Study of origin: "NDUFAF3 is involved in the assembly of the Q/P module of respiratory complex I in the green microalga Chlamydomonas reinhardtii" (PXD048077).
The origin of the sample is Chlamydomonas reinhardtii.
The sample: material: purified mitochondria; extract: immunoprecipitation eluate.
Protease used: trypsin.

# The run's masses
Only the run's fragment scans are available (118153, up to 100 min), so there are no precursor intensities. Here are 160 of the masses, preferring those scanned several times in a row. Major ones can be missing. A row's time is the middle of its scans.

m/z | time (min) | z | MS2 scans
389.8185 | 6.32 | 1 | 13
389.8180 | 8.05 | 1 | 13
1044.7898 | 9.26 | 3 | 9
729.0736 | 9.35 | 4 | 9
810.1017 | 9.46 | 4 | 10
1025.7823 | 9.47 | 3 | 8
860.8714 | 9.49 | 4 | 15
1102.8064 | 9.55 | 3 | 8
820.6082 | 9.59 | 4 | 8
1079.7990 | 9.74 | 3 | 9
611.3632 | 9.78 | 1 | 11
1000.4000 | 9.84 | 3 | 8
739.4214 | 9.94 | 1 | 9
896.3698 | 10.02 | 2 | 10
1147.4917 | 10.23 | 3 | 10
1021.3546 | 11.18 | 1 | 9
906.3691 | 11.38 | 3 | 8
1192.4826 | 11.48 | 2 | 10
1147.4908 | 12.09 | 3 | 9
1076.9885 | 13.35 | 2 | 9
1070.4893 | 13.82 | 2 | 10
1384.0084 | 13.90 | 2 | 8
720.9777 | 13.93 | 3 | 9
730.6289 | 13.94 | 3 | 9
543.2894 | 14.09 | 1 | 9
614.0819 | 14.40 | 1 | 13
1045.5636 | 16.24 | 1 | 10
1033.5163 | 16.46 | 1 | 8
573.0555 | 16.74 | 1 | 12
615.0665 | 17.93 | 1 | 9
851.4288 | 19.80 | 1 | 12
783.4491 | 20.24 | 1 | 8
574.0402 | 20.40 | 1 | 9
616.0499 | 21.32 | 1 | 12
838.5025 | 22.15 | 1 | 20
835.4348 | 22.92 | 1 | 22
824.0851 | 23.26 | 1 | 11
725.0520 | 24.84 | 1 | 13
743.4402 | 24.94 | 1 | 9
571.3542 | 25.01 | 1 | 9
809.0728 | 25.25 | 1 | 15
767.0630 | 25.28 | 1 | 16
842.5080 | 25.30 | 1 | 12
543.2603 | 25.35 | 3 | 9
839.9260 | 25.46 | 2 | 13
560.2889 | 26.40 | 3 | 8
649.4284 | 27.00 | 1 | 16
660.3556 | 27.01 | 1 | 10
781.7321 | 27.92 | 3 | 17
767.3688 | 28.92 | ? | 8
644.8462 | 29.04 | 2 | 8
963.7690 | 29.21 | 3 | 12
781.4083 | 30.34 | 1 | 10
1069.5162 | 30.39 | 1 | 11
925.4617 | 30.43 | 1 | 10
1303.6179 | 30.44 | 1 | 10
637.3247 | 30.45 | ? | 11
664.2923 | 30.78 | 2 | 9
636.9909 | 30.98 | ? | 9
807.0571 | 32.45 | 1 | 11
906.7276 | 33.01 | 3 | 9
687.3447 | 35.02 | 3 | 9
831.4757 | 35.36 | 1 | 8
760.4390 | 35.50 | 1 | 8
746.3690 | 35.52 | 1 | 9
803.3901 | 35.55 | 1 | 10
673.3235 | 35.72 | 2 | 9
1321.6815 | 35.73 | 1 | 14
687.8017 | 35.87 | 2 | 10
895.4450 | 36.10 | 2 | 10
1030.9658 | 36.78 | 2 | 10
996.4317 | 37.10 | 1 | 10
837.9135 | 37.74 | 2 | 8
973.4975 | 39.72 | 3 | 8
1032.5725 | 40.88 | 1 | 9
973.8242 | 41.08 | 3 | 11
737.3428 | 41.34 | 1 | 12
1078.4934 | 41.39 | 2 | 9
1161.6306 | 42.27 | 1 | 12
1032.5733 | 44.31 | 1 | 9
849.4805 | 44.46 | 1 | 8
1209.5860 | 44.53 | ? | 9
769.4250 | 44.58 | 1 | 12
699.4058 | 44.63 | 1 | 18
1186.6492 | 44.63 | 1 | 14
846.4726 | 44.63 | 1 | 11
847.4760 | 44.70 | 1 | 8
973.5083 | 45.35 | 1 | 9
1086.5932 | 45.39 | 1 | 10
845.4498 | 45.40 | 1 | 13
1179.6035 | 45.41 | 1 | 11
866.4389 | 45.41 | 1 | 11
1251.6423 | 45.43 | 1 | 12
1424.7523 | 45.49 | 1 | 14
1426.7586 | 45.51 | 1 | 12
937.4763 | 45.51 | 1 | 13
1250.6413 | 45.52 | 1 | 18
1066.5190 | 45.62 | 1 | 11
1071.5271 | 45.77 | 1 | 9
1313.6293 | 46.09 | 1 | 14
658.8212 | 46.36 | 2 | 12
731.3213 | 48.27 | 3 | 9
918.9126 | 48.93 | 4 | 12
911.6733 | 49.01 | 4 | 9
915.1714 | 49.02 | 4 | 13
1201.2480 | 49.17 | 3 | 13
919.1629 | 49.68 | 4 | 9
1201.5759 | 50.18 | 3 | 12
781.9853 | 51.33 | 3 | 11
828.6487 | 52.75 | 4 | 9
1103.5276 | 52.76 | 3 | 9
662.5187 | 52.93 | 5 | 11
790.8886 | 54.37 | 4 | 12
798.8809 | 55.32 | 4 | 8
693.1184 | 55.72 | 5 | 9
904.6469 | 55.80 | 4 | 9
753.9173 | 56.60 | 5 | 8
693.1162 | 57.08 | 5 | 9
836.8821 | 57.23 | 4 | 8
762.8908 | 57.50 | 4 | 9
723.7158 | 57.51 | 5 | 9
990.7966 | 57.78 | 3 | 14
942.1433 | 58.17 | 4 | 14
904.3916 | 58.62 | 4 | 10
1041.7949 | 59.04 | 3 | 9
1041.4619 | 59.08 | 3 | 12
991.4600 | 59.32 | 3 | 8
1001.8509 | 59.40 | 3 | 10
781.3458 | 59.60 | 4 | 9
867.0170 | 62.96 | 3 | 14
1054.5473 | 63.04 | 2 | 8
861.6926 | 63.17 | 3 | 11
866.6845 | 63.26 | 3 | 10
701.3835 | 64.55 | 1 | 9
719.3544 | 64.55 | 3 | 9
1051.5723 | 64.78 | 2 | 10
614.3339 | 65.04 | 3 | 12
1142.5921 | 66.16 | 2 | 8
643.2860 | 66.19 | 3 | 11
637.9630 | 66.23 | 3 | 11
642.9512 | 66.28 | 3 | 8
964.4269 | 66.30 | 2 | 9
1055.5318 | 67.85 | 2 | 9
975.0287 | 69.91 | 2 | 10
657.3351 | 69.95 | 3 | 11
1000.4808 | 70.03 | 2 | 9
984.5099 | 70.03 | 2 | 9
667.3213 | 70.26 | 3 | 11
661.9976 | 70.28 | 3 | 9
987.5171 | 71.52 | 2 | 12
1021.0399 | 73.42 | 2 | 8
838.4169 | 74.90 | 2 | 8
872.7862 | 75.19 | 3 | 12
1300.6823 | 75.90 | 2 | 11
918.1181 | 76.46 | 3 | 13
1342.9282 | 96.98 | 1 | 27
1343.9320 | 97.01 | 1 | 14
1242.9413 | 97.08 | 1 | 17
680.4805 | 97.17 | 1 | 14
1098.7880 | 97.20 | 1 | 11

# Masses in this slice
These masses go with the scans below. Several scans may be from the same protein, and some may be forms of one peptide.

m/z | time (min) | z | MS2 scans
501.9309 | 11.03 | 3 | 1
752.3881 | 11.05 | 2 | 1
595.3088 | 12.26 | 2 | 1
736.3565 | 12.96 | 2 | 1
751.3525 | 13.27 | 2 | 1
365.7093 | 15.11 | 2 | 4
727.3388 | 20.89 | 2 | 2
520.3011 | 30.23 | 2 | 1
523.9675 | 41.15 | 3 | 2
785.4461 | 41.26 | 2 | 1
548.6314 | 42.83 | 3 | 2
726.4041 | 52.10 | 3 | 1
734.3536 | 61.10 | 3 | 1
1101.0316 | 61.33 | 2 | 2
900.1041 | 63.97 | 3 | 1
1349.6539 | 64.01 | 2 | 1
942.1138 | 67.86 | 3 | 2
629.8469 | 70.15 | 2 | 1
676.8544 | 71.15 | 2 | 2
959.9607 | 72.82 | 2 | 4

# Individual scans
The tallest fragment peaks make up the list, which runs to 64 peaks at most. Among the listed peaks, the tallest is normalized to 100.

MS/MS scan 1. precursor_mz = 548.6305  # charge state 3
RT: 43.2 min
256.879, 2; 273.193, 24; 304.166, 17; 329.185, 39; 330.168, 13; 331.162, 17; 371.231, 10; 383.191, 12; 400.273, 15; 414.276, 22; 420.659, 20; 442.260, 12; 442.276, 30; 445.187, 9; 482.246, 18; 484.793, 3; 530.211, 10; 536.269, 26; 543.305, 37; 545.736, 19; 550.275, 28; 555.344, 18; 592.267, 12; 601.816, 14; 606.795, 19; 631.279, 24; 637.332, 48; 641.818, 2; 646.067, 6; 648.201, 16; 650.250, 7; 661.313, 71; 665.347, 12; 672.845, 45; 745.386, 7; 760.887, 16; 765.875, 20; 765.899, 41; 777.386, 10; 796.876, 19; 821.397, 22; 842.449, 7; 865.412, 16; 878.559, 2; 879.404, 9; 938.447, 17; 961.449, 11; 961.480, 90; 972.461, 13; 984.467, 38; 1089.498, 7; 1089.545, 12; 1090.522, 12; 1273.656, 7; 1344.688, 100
Marked peaks: [(329.185, "internal-SVAA"), (371.231, "b4"), (400.273, "y3"), (442.260, "b5"), (536.269, "y9-H2O++"), (555.344, "b6"), (601.816, "y10++"), (637.332, "y11++"), (672.845, "y12++"), (765.899, "y14++"), (777.386, "y6"), (961.480, "y8"), (1089.545, "y9"), (1273.656, "y11"), (1344.688, "y12")]
Likeliest peptide: ISVAALQPSDDFKPR (prob. 0.99)
From: Glycine cleavage system P protein (CHLRE_12g534800v5, A8IVM9)

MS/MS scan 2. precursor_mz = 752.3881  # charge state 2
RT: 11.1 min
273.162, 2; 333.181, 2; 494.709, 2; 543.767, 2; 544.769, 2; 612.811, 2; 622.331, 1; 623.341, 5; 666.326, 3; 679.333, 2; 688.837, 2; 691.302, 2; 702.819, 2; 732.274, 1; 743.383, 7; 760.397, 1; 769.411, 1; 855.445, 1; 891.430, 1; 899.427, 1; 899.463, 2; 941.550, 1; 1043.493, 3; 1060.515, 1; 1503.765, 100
Marked peaks: [(333.181, "y3"), (612.811, "b11-H2O++"), (623.341, "y11++"), (679.333, "b12++"), (743.383, "precursor-H2O++"), (899.463, "b7"), (1043.493, "b9"), (1503.765, "precursor")]
Likeliest peptide: EEIREIESGKADK (prob. 0.90)
From: Glycine cleavage system P protein (CHLRE_12g534800v5, A8IVM9)

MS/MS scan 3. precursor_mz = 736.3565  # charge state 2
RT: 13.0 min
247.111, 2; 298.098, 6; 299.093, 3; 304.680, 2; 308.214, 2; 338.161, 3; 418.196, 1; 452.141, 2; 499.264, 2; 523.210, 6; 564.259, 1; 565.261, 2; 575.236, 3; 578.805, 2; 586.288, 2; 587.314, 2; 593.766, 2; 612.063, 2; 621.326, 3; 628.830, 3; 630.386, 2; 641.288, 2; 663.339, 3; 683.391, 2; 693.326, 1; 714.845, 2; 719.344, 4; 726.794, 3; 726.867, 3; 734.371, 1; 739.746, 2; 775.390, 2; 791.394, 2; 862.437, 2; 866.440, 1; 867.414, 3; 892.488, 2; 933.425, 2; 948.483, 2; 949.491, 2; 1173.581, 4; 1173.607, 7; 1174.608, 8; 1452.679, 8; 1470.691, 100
Marked peaks: [(298.098, "b2"), (523.210, "b4"), (564.259, "y4"), (565.261, "y4 13C"), (587.314, "y10++"), (734.371, "y6"), (1173.607, "y10"), (1174.608, "y10 13C"), (1470.691, "precursor")]
Likeliest peptide: C(+57.02)HPQTIAVC(+57.02)QTR with an M+1 precursor (prob. 0.75)
From: Glycine cleavage system P protein (CHLRE_12g534800v5, A8IVM9), if the peptide is right

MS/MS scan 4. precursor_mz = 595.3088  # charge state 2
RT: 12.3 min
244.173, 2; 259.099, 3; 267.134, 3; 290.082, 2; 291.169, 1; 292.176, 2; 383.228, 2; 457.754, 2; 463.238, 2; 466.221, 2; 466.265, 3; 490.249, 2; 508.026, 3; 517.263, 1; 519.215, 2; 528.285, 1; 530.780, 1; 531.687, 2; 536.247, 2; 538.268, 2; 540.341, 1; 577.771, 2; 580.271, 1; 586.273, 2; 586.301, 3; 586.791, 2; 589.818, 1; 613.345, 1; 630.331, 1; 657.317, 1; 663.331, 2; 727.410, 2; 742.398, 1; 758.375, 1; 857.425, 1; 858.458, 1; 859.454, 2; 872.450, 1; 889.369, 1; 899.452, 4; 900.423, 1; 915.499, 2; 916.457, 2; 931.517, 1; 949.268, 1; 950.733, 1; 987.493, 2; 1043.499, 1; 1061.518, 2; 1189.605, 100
Relative to scan 2, this peptide measures about 314.16 Da lighter. Recurring here: that scan's b7 and b9. Shifted by that mass, divided by the ion's charge: that scan's y11++ to 466.265 (y8++ here).
Marked peaks: [(291.169, "y3"), (457.754, "y8-NH3++"), (466.265, "y8++"), (528.285, "b4"), (530.780, "y9++"), (586.301, "precursor-H2O++"), (586.791, "precursor-NH3++"), (657.317, "b5"), (899.452, "b7"), (931.517, "y8"), (1043.499, "b9"), (1189.605, "precursor")]
Likeliest peptide: EEIREIESGK (prob. 0.90)
From: Glycine cleavage system P protein (CHLRE_12g534800v5, A8IVM9)

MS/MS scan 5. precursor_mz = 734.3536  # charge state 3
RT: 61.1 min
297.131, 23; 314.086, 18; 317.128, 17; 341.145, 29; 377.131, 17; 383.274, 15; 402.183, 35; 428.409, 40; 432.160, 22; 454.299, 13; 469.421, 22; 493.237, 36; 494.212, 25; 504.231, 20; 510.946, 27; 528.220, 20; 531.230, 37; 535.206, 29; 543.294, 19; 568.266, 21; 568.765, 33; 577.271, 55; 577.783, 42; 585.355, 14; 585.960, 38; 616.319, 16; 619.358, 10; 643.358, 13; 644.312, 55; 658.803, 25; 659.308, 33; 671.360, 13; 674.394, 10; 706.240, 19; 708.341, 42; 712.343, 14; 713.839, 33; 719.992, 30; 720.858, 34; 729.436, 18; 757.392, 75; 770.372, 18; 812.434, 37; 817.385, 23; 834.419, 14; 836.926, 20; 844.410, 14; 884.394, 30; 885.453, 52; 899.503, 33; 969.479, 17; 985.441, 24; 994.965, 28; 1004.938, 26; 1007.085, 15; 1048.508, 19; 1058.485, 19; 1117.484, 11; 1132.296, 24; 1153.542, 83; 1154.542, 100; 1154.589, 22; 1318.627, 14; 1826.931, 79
Marked peaks: [(317.128, "internal-VC(+57.02)G"), (432.160, "b4"), (493.237, "y9++"), (531.230, "b5"), (568.266, "y11-H2O++"), (568.765, "y11-NH3++"), (577.271, "y11++"), (644.312, "b6"), (658.803, "y12++"), (659.308, "y12++ 13C"), (712.343, "y6"), (713.839, "y13-H2O++"), (757.392, "b7"), (770.372, "y14-H2O++"), (884.394, "y8"), (885.453, "b8"), (985.441, "y9"), (1048.508, "b9"), (1153.542, "y11"), (1154.542, "y11 13C"), (1826.931, "y17")]
Likeliest peptide: DVC(+57.02)GVLLQYPATDGSISDYK (prob. 0.99)
From: Glycine cleavage system P protein (CHLRE_12g534800v5, A8IVM9)

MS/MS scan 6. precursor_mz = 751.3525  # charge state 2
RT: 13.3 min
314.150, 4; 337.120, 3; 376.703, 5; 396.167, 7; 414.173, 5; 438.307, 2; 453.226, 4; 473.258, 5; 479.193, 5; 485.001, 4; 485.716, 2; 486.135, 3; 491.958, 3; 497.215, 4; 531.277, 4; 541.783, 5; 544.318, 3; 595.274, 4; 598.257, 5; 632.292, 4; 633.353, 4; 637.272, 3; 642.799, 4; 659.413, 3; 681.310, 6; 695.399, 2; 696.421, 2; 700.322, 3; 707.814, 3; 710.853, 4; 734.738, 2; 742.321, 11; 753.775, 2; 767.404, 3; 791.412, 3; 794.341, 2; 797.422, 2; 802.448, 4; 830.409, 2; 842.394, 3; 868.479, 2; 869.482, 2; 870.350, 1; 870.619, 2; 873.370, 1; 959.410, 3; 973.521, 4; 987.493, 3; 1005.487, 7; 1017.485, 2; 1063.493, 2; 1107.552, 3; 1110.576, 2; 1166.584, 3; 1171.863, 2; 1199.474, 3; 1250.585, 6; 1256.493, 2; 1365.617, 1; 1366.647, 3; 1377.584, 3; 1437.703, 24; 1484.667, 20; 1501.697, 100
Marked peaks: [(396.167, "b4"), (479.193, "b5-H2O"), (497.215, "b5"), (531.277, "y5-CH4SO"), (595.274, "y5"), (794.341, "b8"), (987.493, "y9-H2O"), (1005.487, "y9"), (1250.585, "y12"), (1501.697, "precursor")]
Likeliest peptide: HNSGTPAEIDSM(+15.99)VK (prob. 0.90)
From: Glycine cleavage system P protein (CHLRE_12g534800v5, A8IVM9)

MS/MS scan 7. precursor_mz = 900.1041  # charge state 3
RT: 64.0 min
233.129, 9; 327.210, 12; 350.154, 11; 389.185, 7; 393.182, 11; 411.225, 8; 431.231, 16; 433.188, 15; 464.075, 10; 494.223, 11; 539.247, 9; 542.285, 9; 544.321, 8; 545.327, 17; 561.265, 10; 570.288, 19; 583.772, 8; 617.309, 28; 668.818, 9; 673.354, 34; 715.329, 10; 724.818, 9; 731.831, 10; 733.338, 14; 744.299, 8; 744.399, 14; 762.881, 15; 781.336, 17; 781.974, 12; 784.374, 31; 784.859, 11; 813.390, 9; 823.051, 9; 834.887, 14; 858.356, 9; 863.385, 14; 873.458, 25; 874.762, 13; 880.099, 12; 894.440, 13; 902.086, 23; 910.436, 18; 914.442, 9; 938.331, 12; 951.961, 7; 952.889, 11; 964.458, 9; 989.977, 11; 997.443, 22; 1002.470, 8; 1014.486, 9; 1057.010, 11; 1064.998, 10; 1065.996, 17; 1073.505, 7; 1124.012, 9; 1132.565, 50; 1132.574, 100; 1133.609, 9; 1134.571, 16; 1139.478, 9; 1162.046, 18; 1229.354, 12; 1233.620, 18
Marked peaks: [(431.231, "y4"), (494.223, "internal-TQYT"), (544.321, "y5"), (570.288, "b5"), (617.309, "y11++"), (673.354, "y6"), (744.399, "y7"), (762.881, "y13++"), (813.390, "y14++"), (894.440, "precursor-NH3+++"), (910.436, "b8"), (1064.998, "y18++"), (1073.505, "b9"), (1132.574, "y10"), (1233.620, "y11")]
Likeliest peptide: NVLENPGWYTQYTPYQAEIAQGR (prob. 0.90)
From: Glycine cleavage system P protein (CHLRE_12g534800v5, A8IVM9)

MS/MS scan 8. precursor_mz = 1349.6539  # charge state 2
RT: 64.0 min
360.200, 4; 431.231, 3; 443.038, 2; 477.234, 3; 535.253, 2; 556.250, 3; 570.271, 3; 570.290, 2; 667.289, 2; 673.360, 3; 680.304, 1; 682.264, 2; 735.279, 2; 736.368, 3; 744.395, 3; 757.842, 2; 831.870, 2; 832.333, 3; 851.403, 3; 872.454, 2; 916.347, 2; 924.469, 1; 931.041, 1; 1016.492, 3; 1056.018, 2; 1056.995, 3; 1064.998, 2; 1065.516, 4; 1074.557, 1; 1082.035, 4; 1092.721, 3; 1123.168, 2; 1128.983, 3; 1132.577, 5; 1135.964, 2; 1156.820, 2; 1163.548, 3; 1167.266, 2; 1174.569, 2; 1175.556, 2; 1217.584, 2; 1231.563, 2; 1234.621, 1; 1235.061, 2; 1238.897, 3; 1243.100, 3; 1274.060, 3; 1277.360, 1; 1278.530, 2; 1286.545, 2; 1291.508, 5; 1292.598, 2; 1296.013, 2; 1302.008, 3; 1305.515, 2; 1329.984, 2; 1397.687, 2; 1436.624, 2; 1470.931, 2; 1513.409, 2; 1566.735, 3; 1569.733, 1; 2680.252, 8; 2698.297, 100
The same neutral mass as scan 7, in a different charge state and at about the same time. Recurring here: scan 7's b5, y4, y6, y7, y10 and y18++.
Marked peaks: [(360.200, "y3"), (431.231, "y4"), (570.290, "b5"), (673.360, "y6"), (744.395, "y7"), (872.454, "y8"), (1016.492, "y17++"), (1056.018, "y18-H2O++"), (1064.998, "y18++"), (1132.577, "y10"), (1174.569, "b10"), (1243.100, "y21++"), (1566.735, "b13"), (2698.297, "precursor")]
Likeliest peptide: NVLENPGWYTQYTPYQAEIAQGR (prob. 0.90)
From: Glycine cleavage system P protein (CHLRE_12g534800v5, A8IVM9)

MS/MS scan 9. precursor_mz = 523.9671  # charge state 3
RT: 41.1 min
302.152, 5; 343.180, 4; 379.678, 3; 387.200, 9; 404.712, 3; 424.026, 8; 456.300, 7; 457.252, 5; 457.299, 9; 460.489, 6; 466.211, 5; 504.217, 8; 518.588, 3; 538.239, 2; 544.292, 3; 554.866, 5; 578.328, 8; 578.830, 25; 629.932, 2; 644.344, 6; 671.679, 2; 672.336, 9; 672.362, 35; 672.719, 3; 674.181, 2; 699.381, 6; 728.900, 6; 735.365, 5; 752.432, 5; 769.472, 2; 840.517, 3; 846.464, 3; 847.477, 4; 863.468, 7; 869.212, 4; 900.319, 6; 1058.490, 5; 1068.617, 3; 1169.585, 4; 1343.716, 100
Marked peaks: [(302.152, "internal-IGM"), (456.300, "y4"), (578.328, "y11++"), (672.362, "y13++"), (728.900, "y14++"), (752.432, "y7-NH3"), (769.472, "y7"), (840.517, "y8"), (1068.617, "y10"), (1343.716, "y13")]
Likeliest peptide: IIGMSIDAQGKPALR (prob. 0.99)
From: Glycine cleavage system P protein (CHLRE_12g534800v5, A8IVM9)

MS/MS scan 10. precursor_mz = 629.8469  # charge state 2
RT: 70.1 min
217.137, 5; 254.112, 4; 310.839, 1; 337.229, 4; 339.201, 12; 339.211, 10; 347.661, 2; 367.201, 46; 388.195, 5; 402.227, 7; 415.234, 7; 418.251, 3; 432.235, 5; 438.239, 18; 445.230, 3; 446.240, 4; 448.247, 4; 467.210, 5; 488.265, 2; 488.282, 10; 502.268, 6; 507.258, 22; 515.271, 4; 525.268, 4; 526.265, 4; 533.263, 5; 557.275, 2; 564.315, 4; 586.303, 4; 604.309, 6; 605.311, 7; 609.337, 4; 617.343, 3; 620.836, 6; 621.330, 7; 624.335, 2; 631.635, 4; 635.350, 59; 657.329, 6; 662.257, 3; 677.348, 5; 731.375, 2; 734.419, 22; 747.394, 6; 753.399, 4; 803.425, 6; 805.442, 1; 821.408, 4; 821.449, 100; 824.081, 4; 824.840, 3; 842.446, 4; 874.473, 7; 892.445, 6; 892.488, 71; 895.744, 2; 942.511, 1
Marked peaks: [(254.112, "b3"), (339.201, "a4"), (367.201, "b4"), (402.227, "y9-H2O++"), (438.239, "b5"), (488.282, "y6"), (507.258, "b6-H2O"), (525.268, "b6"), (620.836, "precursor-H2O++"), (621.330, "precursor-NH3++"), (624.335, "b7"), (635.350, "y7"), (734.419, "y8"), (753.399, "b8-H2O"), (821.449, "y9"), (842.446, "b9"), (874.473, "y10-H2O"), (892.488, "y10")]
Likeliest peptide: VN(-17.03)GLASVFAAGAAK (prob. 0.70)
From: Glycine cleavage system P protein (CHLRE_12g534800v5, A8IVM9), if the peptide is right

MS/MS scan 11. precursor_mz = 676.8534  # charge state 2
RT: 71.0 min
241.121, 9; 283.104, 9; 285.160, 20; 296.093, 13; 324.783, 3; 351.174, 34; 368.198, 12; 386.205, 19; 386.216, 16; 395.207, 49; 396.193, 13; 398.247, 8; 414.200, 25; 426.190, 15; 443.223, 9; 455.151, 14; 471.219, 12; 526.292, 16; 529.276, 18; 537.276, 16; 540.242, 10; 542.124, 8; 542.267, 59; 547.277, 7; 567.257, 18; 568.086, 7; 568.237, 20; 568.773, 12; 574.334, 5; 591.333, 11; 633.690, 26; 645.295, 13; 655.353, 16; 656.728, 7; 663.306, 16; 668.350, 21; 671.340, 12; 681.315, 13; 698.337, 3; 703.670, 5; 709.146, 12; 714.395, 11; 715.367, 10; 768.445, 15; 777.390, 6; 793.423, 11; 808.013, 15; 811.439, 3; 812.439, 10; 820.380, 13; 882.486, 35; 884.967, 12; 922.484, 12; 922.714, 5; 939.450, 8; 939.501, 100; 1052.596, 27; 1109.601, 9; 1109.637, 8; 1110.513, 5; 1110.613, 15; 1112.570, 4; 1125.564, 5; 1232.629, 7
Marked peaks: [(283.104, "b4-H2O"), (386.205, "a5"), (395.207, "y3"), (396.193, "b5-H2O"), (414.200, "b5"), (443.223, "a6"), (471.219, "b6"), (542.267, "y4"), (567.257, "b7-H2O"), (568.237, "b7-NH3"), (655.353, "y5"), (668.350, "precursor-NH3++"), (681.315, "b8-NH3"), (698.337, "b8"), (768.445, "y6"), (793.423, "b9-H2O"), (811.439, "b9"), (882.486, "y7"), (922.484, "y8-NH3"), (939.501, "y8"), (1052.596, "y9"), (1109.601, "y10")]
Likeliest peptide: N(+0.98)GAGLGNLIFGYR (prob. 0.98)
From: J domain-containing protein (CHLRE_06g308150v5, A0A2K3DRH3)

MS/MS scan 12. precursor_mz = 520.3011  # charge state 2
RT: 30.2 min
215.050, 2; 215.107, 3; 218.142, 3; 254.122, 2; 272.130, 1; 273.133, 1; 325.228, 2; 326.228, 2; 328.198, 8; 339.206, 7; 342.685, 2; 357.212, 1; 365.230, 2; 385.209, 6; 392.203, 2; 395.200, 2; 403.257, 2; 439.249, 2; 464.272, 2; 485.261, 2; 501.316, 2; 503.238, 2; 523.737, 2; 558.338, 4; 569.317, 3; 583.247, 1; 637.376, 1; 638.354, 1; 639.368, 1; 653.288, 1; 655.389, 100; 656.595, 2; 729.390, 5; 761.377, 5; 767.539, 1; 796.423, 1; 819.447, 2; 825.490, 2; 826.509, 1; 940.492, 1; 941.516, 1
Marked peaks: [(328.198, "y6++"), (357.212, "a4"), (385.209, "b4"), (501.316, "y4"), (558.338, "y5"), (638.354, "b7"), (655.389, "y6"), (825.490, "y8")]
Likeliest peptide: VDGLPGVVQR (prob. 0.99)
From: Uncharacterized protein (CHLRE_07g348850v5, A0A2K3DL58)

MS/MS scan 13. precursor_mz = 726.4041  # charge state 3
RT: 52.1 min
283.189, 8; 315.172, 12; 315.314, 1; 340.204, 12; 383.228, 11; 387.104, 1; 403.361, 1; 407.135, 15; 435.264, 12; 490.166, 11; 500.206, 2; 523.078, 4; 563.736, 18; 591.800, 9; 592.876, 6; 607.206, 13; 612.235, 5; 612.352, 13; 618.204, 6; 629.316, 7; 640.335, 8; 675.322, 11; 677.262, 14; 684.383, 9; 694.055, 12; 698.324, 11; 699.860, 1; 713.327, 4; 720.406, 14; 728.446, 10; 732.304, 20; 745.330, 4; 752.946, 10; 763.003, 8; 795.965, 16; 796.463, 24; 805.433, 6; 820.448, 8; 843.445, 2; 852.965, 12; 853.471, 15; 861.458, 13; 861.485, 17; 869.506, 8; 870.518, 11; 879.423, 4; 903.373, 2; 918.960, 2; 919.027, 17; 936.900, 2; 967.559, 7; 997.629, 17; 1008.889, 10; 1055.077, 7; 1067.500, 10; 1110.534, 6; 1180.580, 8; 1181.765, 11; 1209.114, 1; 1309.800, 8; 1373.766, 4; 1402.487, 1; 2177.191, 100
Marked peaks: [(435.264, "y8++"), (713.327, "b8-H2O"), (720.406, "precursor-H2O+++"), (795.965, "y16++"), (796.463, "y16++ 13C"), (852.965, "y17-NH3++"), (853.471, "y17-NH3++ 13C"), (861.485, "y17++"), (869.506, "y8"), (967.559, "y19++"), (997.629, "y9"), (1067.500, "b12"), (1180.580, "b13"), (1181.765, "y11"), (1309.800, "y13"), (2177.191, "precursor")]
Likeliest peptide: AGDVLMSGHGAAIKPGNVLTLR (prob. 0.90)
From: Uncharacterized protein (CHLRE_07g348850v5, A0A2K3DL58)

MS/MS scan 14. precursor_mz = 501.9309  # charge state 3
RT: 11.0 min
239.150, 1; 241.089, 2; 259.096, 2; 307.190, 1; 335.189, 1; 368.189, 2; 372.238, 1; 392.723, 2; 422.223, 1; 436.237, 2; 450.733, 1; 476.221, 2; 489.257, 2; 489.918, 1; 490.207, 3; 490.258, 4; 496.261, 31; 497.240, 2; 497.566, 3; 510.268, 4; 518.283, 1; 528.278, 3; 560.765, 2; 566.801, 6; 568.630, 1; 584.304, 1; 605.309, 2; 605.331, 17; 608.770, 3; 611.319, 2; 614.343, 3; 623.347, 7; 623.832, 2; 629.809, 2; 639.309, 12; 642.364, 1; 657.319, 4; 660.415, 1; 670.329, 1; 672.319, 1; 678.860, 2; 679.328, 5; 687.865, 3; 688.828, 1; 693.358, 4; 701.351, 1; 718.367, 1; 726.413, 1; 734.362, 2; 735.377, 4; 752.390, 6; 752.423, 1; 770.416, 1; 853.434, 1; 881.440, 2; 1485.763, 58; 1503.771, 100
Against scan 4, this peptide measures about 314.17 Da heavier. Recurring here: that scan's b4 and b5. Moved by the same mass, divided by the ion's charge: that scan's y3 to 605.331 (y6 here), y8++ to 623.347 (y11++ here), y9++ to 687.865 (y12++ here).
Marked peaks: [(259.096, "b2"), (510.268, "b4-H2O"), (518.283, "y5"), (528.278, "b4"), (566.801, "y10++"), (605.331, "y6"), (614.343, "y11-H2O++"), (623.347, "y11++"), (639.309, "b5-H2O"), (657.319, "b5"), (670.329, "b12-H2O++"), (678.860, "y12-H2O++"), (679.328, "b12++"), (687.865, "y12++"), (734.362, "y7"), (752.390, "b6-H2O"), (770.416, "b6"), (881.440, "b7-H2O"), (1503.771, "precursor")]
Likeliest peptide: EEIREIESGKADK (prob. 0.99)
From: Glycine cleavage system P protein (CHLRE_12g534800v5, A8IVM9)

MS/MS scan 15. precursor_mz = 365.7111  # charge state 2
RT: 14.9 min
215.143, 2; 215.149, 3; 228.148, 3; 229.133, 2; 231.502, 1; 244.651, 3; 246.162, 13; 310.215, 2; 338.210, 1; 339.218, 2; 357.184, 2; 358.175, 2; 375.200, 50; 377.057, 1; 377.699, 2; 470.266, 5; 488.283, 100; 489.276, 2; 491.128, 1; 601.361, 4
Marked peaks: [(215.143, "a2"), (338.210, "b3-H2O"), (358.175, "y5-NH3"), (375.200, "y5"), (470.266, "b5"), (488.283, "y6"), (601.361, "y7")]
Likeliest peptide: ELLGGGGK (prob. 0.90)
From: Symplekin (CHLRE_02g099200v5, A0A2K3E241)

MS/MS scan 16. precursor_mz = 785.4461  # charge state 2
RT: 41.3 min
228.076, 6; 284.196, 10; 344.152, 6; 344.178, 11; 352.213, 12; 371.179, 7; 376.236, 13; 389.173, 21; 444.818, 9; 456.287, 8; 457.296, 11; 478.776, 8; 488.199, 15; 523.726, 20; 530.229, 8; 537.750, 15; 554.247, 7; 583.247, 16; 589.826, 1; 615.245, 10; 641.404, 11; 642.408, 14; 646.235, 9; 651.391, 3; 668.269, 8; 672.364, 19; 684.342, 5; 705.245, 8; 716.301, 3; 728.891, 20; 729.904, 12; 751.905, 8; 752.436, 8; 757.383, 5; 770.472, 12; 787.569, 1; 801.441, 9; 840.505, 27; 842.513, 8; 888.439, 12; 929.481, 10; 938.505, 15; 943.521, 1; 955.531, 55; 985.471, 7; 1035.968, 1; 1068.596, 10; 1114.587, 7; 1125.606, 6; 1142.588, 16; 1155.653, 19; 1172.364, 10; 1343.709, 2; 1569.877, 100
The same neutral mass as scan 9, in a different charge state and at about the same time. Shared peaks include that scan's y8, y10, y13, y13++ and y14++.
Marked peaks: [(284.196, "b3"), (456.287, "y4"), (641.404, "y6"), (672.364, "y13++"), (728.891, "y14++"), (752.436, "y7-NH3"), (840.505, "y8"), (929.481, "b9"), (938.505, "y9-NH3"), (955.531, "y9"), (1068.596, "y10"), (1114.587, "b11"), (1155.653, "y11"), (1343.709, "y13"), (1569.877, "precursor")]
Likeliest peptide: IIGMSIDAQGKPALR (prob. 0.99)
From: Glycine cleavage system P protein (CHLRE_12g534800v5, A8IVM9)

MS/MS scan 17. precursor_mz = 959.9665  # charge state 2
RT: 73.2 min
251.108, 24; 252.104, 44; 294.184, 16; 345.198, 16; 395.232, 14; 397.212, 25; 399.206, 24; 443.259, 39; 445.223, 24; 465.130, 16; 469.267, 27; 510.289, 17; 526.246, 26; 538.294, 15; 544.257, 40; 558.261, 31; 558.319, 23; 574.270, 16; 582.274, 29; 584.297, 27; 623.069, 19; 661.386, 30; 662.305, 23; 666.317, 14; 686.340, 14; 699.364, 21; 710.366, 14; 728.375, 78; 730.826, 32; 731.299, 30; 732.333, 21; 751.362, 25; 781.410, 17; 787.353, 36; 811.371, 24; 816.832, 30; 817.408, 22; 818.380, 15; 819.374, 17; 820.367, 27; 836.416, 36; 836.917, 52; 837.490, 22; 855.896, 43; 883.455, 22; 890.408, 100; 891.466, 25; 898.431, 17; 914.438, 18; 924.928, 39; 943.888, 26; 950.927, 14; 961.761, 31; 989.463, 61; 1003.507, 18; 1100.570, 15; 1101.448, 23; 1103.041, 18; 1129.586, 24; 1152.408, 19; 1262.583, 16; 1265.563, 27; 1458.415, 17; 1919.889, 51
Marked peaks: [(574.270, "y8"), (710.366, "b7-H2O"), (728.375, "b7"), (732.333, "y10"), (781.410, "b8-H2O"), (819.374, "y11"), (836.917, "y20-H2O++"), (890.408, "y12"), (989.463, "y13"), (1100.570, "b11"), (1262.583, "y16")]
Likeliest peptide: IDLTDVAAMVASASGGGGGGGR (prob. 0.90)
From: J domain-containing protein (CHLRE_06g308150v5, A0A2K3DRH3)

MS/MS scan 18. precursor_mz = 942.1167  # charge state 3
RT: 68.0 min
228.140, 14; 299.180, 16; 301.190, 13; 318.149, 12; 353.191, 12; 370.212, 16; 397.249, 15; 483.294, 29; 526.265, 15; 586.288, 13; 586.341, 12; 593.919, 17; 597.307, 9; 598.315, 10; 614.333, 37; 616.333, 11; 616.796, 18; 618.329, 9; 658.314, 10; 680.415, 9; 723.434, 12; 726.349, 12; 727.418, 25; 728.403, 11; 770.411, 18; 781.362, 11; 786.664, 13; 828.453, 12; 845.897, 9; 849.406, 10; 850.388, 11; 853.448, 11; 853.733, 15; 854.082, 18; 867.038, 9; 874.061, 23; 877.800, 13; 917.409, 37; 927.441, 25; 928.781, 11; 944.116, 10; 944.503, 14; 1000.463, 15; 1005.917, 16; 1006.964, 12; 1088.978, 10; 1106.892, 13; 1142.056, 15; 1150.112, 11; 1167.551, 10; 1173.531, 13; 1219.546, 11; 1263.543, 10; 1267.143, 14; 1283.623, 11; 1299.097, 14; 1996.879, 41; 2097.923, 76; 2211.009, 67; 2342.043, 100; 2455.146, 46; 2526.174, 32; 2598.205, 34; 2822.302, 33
Marked peaks: [(370.212, "b4"), (483.294, "b5"), (586.341, "a6"), (597.307, "b6-NH3"), (614.333, "b6"), (727.418, "b7"), (917.409, "y16++"), (1219.546, "y21-NH3++"), (1299.097, "y23++"), (1996.879, "y17"), (2097.923, "y18"), (2211.009, "y19"), (2342.043, "y20"), (2455.146, "y21"), (2526.174, "y22")]
Likeliest peptide: NLAALMITYPSTHGVYEDGVDEIC(+57.02)R (prob. 0.90)
From: Glycine cleavage system P protein (CHLRE_12g534800v5, A8IVM9)

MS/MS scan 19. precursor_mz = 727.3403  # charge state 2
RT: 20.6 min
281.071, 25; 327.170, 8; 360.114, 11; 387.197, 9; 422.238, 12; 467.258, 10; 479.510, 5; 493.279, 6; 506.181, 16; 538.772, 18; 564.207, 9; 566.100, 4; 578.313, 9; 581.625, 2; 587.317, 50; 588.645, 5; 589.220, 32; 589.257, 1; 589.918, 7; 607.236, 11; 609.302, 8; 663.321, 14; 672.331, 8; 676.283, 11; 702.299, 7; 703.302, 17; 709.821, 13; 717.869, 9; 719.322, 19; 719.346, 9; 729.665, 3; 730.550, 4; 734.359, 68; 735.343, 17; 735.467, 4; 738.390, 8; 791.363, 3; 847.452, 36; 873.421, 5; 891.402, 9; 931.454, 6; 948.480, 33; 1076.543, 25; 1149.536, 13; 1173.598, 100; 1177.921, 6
Marked peaks: [(281.071, "b2"), (360.114, "b3-H2O"), (387.197, "y3-NH3"), (506.181, "b4"), (538.772, "y9++"), (587.317, "y10++"), (589.220, "b5-H2O"), (607.236, "b5"), (663.321, "y5"), (702.299, "b6-H2O"), (734.359, "y6"), (791.363, "b7"), (847.452, "y7"), (931.454, "y8-NH3"), (948.480, "y8"), (1076.543, "y9"), (1173.598, "y10")]
Likeliest peptide: C(+39.99)HPQTIAVC(+57.02)QTR (prob. 0.75)
From: Glycine cleavage system P protein (CHLRE_12g534800v5, A8IVM9), if the peptide is right

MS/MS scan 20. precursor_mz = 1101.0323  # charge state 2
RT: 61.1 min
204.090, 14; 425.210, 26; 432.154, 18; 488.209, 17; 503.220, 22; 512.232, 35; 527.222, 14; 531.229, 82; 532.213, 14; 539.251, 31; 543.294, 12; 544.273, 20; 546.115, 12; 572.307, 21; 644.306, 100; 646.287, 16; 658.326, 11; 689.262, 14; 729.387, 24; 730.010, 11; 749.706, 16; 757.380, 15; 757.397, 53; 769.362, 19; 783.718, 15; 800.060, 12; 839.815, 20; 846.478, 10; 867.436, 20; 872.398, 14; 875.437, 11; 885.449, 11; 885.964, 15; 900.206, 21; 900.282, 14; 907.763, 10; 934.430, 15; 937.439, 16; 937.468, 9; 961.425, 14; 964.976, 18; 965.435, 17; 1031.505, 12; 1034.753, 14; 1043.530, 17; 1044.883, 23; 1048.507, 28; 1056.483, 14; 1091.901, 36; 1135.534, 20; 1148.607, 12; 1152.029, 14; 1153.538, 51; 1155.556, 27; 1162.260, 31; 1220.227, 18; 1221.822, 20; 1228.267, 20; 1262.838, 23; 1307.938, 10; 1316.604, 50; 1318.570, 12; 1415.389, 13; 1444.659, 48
Same neutral mass as scan 5, in a different charge state and at about the same time. Recurring here: that scan's b4, b5, b6, b7, b8, b9 and y11.
Marked peaks: [(425.210, "y3"), (432.154, "b4"), (512.232, "y4"), (531.229, "b5"), (644.306, "b6"), (757.397, "b7"), (769.362, "y7"), (867.436, "b8-H2O"), (885.449, "b8"), (1031.505, "b9-NH3"), (1043.530, "y19++"), (1048.507, "b9"), (1056.483, "y10"), (1135.534, "y11-H2O"), (1153.538, "y11"), (1316.604, "y12"), (1444.659, "y13")]
Likeliest peptide: DVC(+57.02)GVLLQYPATDGSISDYK (prob. 0.99)
From: Glycine cleavage system P protein (CHLRE_12g534800v5, A8IVM9)

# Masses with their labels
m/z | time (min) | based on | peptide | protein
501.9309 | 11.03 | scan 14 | EEIREIESGKADK | Glycine cleavage system P protein (A8IVM9)
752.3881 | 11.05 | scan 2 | EEIREIESGKADK | Glycine cleavage system P protein (A8IVM9)
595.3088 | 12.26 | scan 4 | EEIREIESGK | Glycine cleavage system P protein (A8IVM9)
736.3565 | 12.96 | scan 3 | C(+57.02)HPQTIAVC(+57.02)QTR with an M+1 precursor (uncertain) | Glycine cleavage system P protein (A8IVM9), if the peptide is right
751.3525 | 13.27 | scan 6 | HNSGTPAEIDSM(+15.99)VK | Glycine cleavage system P protein (A8IVM9)
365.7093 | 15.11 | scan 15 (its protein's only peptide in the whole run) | ELLGGGGK | Symplekin (A0A2K3E241) (rests on one peptide)
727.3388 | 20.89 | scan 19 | C(+39.99)HPQTIAVC(+57.02)QTR (uncertain) | Glycine cleavage system P protein (A8IVM9), if the peptide is right
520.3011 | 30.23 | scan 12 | VDGLPGVVQR | Uncharacterized protein (A0A2K3DL58)
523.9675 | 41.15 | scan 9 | IIGMSIDAQGKPALR | Glycine cleavage system P protein (A8IVM9)
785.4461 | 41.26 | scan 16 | IIGMSIDAQGKPALR | Glycine cleavage system P protein (A8IVM9)
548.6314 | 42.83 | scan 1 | ISVAALQPSDDFKPR | Glycine cleavage system P protein (A8IVM9)
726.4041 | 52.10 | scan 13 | AGDVLMSGHGAAIKPGNVLTLR | Uncharacterized protein (A0A2K3DL58)
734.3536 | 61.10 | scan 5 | DVC(+57.02)GVLLQYPATDGSISDYK | Glycine cleavage system P protein (A8IVM9)
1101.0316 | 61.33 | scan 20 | DVC(+57.02)GVLLQYPATDGSISDYK | Glycine cleavage system P protein (A8IVM9)
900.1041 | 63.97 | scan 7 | NVLENPGWYTQYTPYQAEIAQGR | Glycine cleavage system P protein (A8IVM9)
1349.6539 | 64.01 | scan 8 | NVLENPGWYTQYTPYQAEIAQGR | Glycine cleavage system P protein (A8IVM9)
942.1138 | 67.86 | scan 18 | NLAALMITYPSTHGVYEDGVDEIC(+57.02)R | Glycine cleavage system P protein (A8IVM9)
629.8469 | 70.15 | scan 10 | VN(-17.03)GLASVFAAGAAK (uncertain) | Glycine cleavage system P protein (A8IVM9), if the peptide is right
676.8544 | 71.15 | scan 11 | N(+0.98)GAGLGNLIFGYR | J domain-containing protein (A0A2K3DRH3)
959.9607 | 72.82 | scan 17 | IDLTDVAAMVASASGGGGGGGR | J domain-containing protein (A0A2K3DRH3)

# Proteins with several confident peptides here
- Scans 1, 2, 4, 5, 6, 7, 8, 9, 14, 16, 18 and 20: 8 peptides of Glycine cleavage system P protein (CHLRE_12g534800v5, A8IVM9). These scans cover residues 69-97, 170-192, 279-298, 369-383, 712-736 and 953-965 of its 1039 residues. Scans 3, 10 and 19 may belong here too.
- Scans 11 and 17: 2 peptides of J domain-containing protein (CHLRE_06g308150v5, A0A2K3DRH3). These scans cover residues 132-153 and 194-206 of its 705 residues.
- Scans 12 and 13: 2 peptides of Uncharacterized protein (CHLRE_07g348850v5, A0A2K3DL58). These scans cover residues 145-154 and 190-211 of its 383 residues.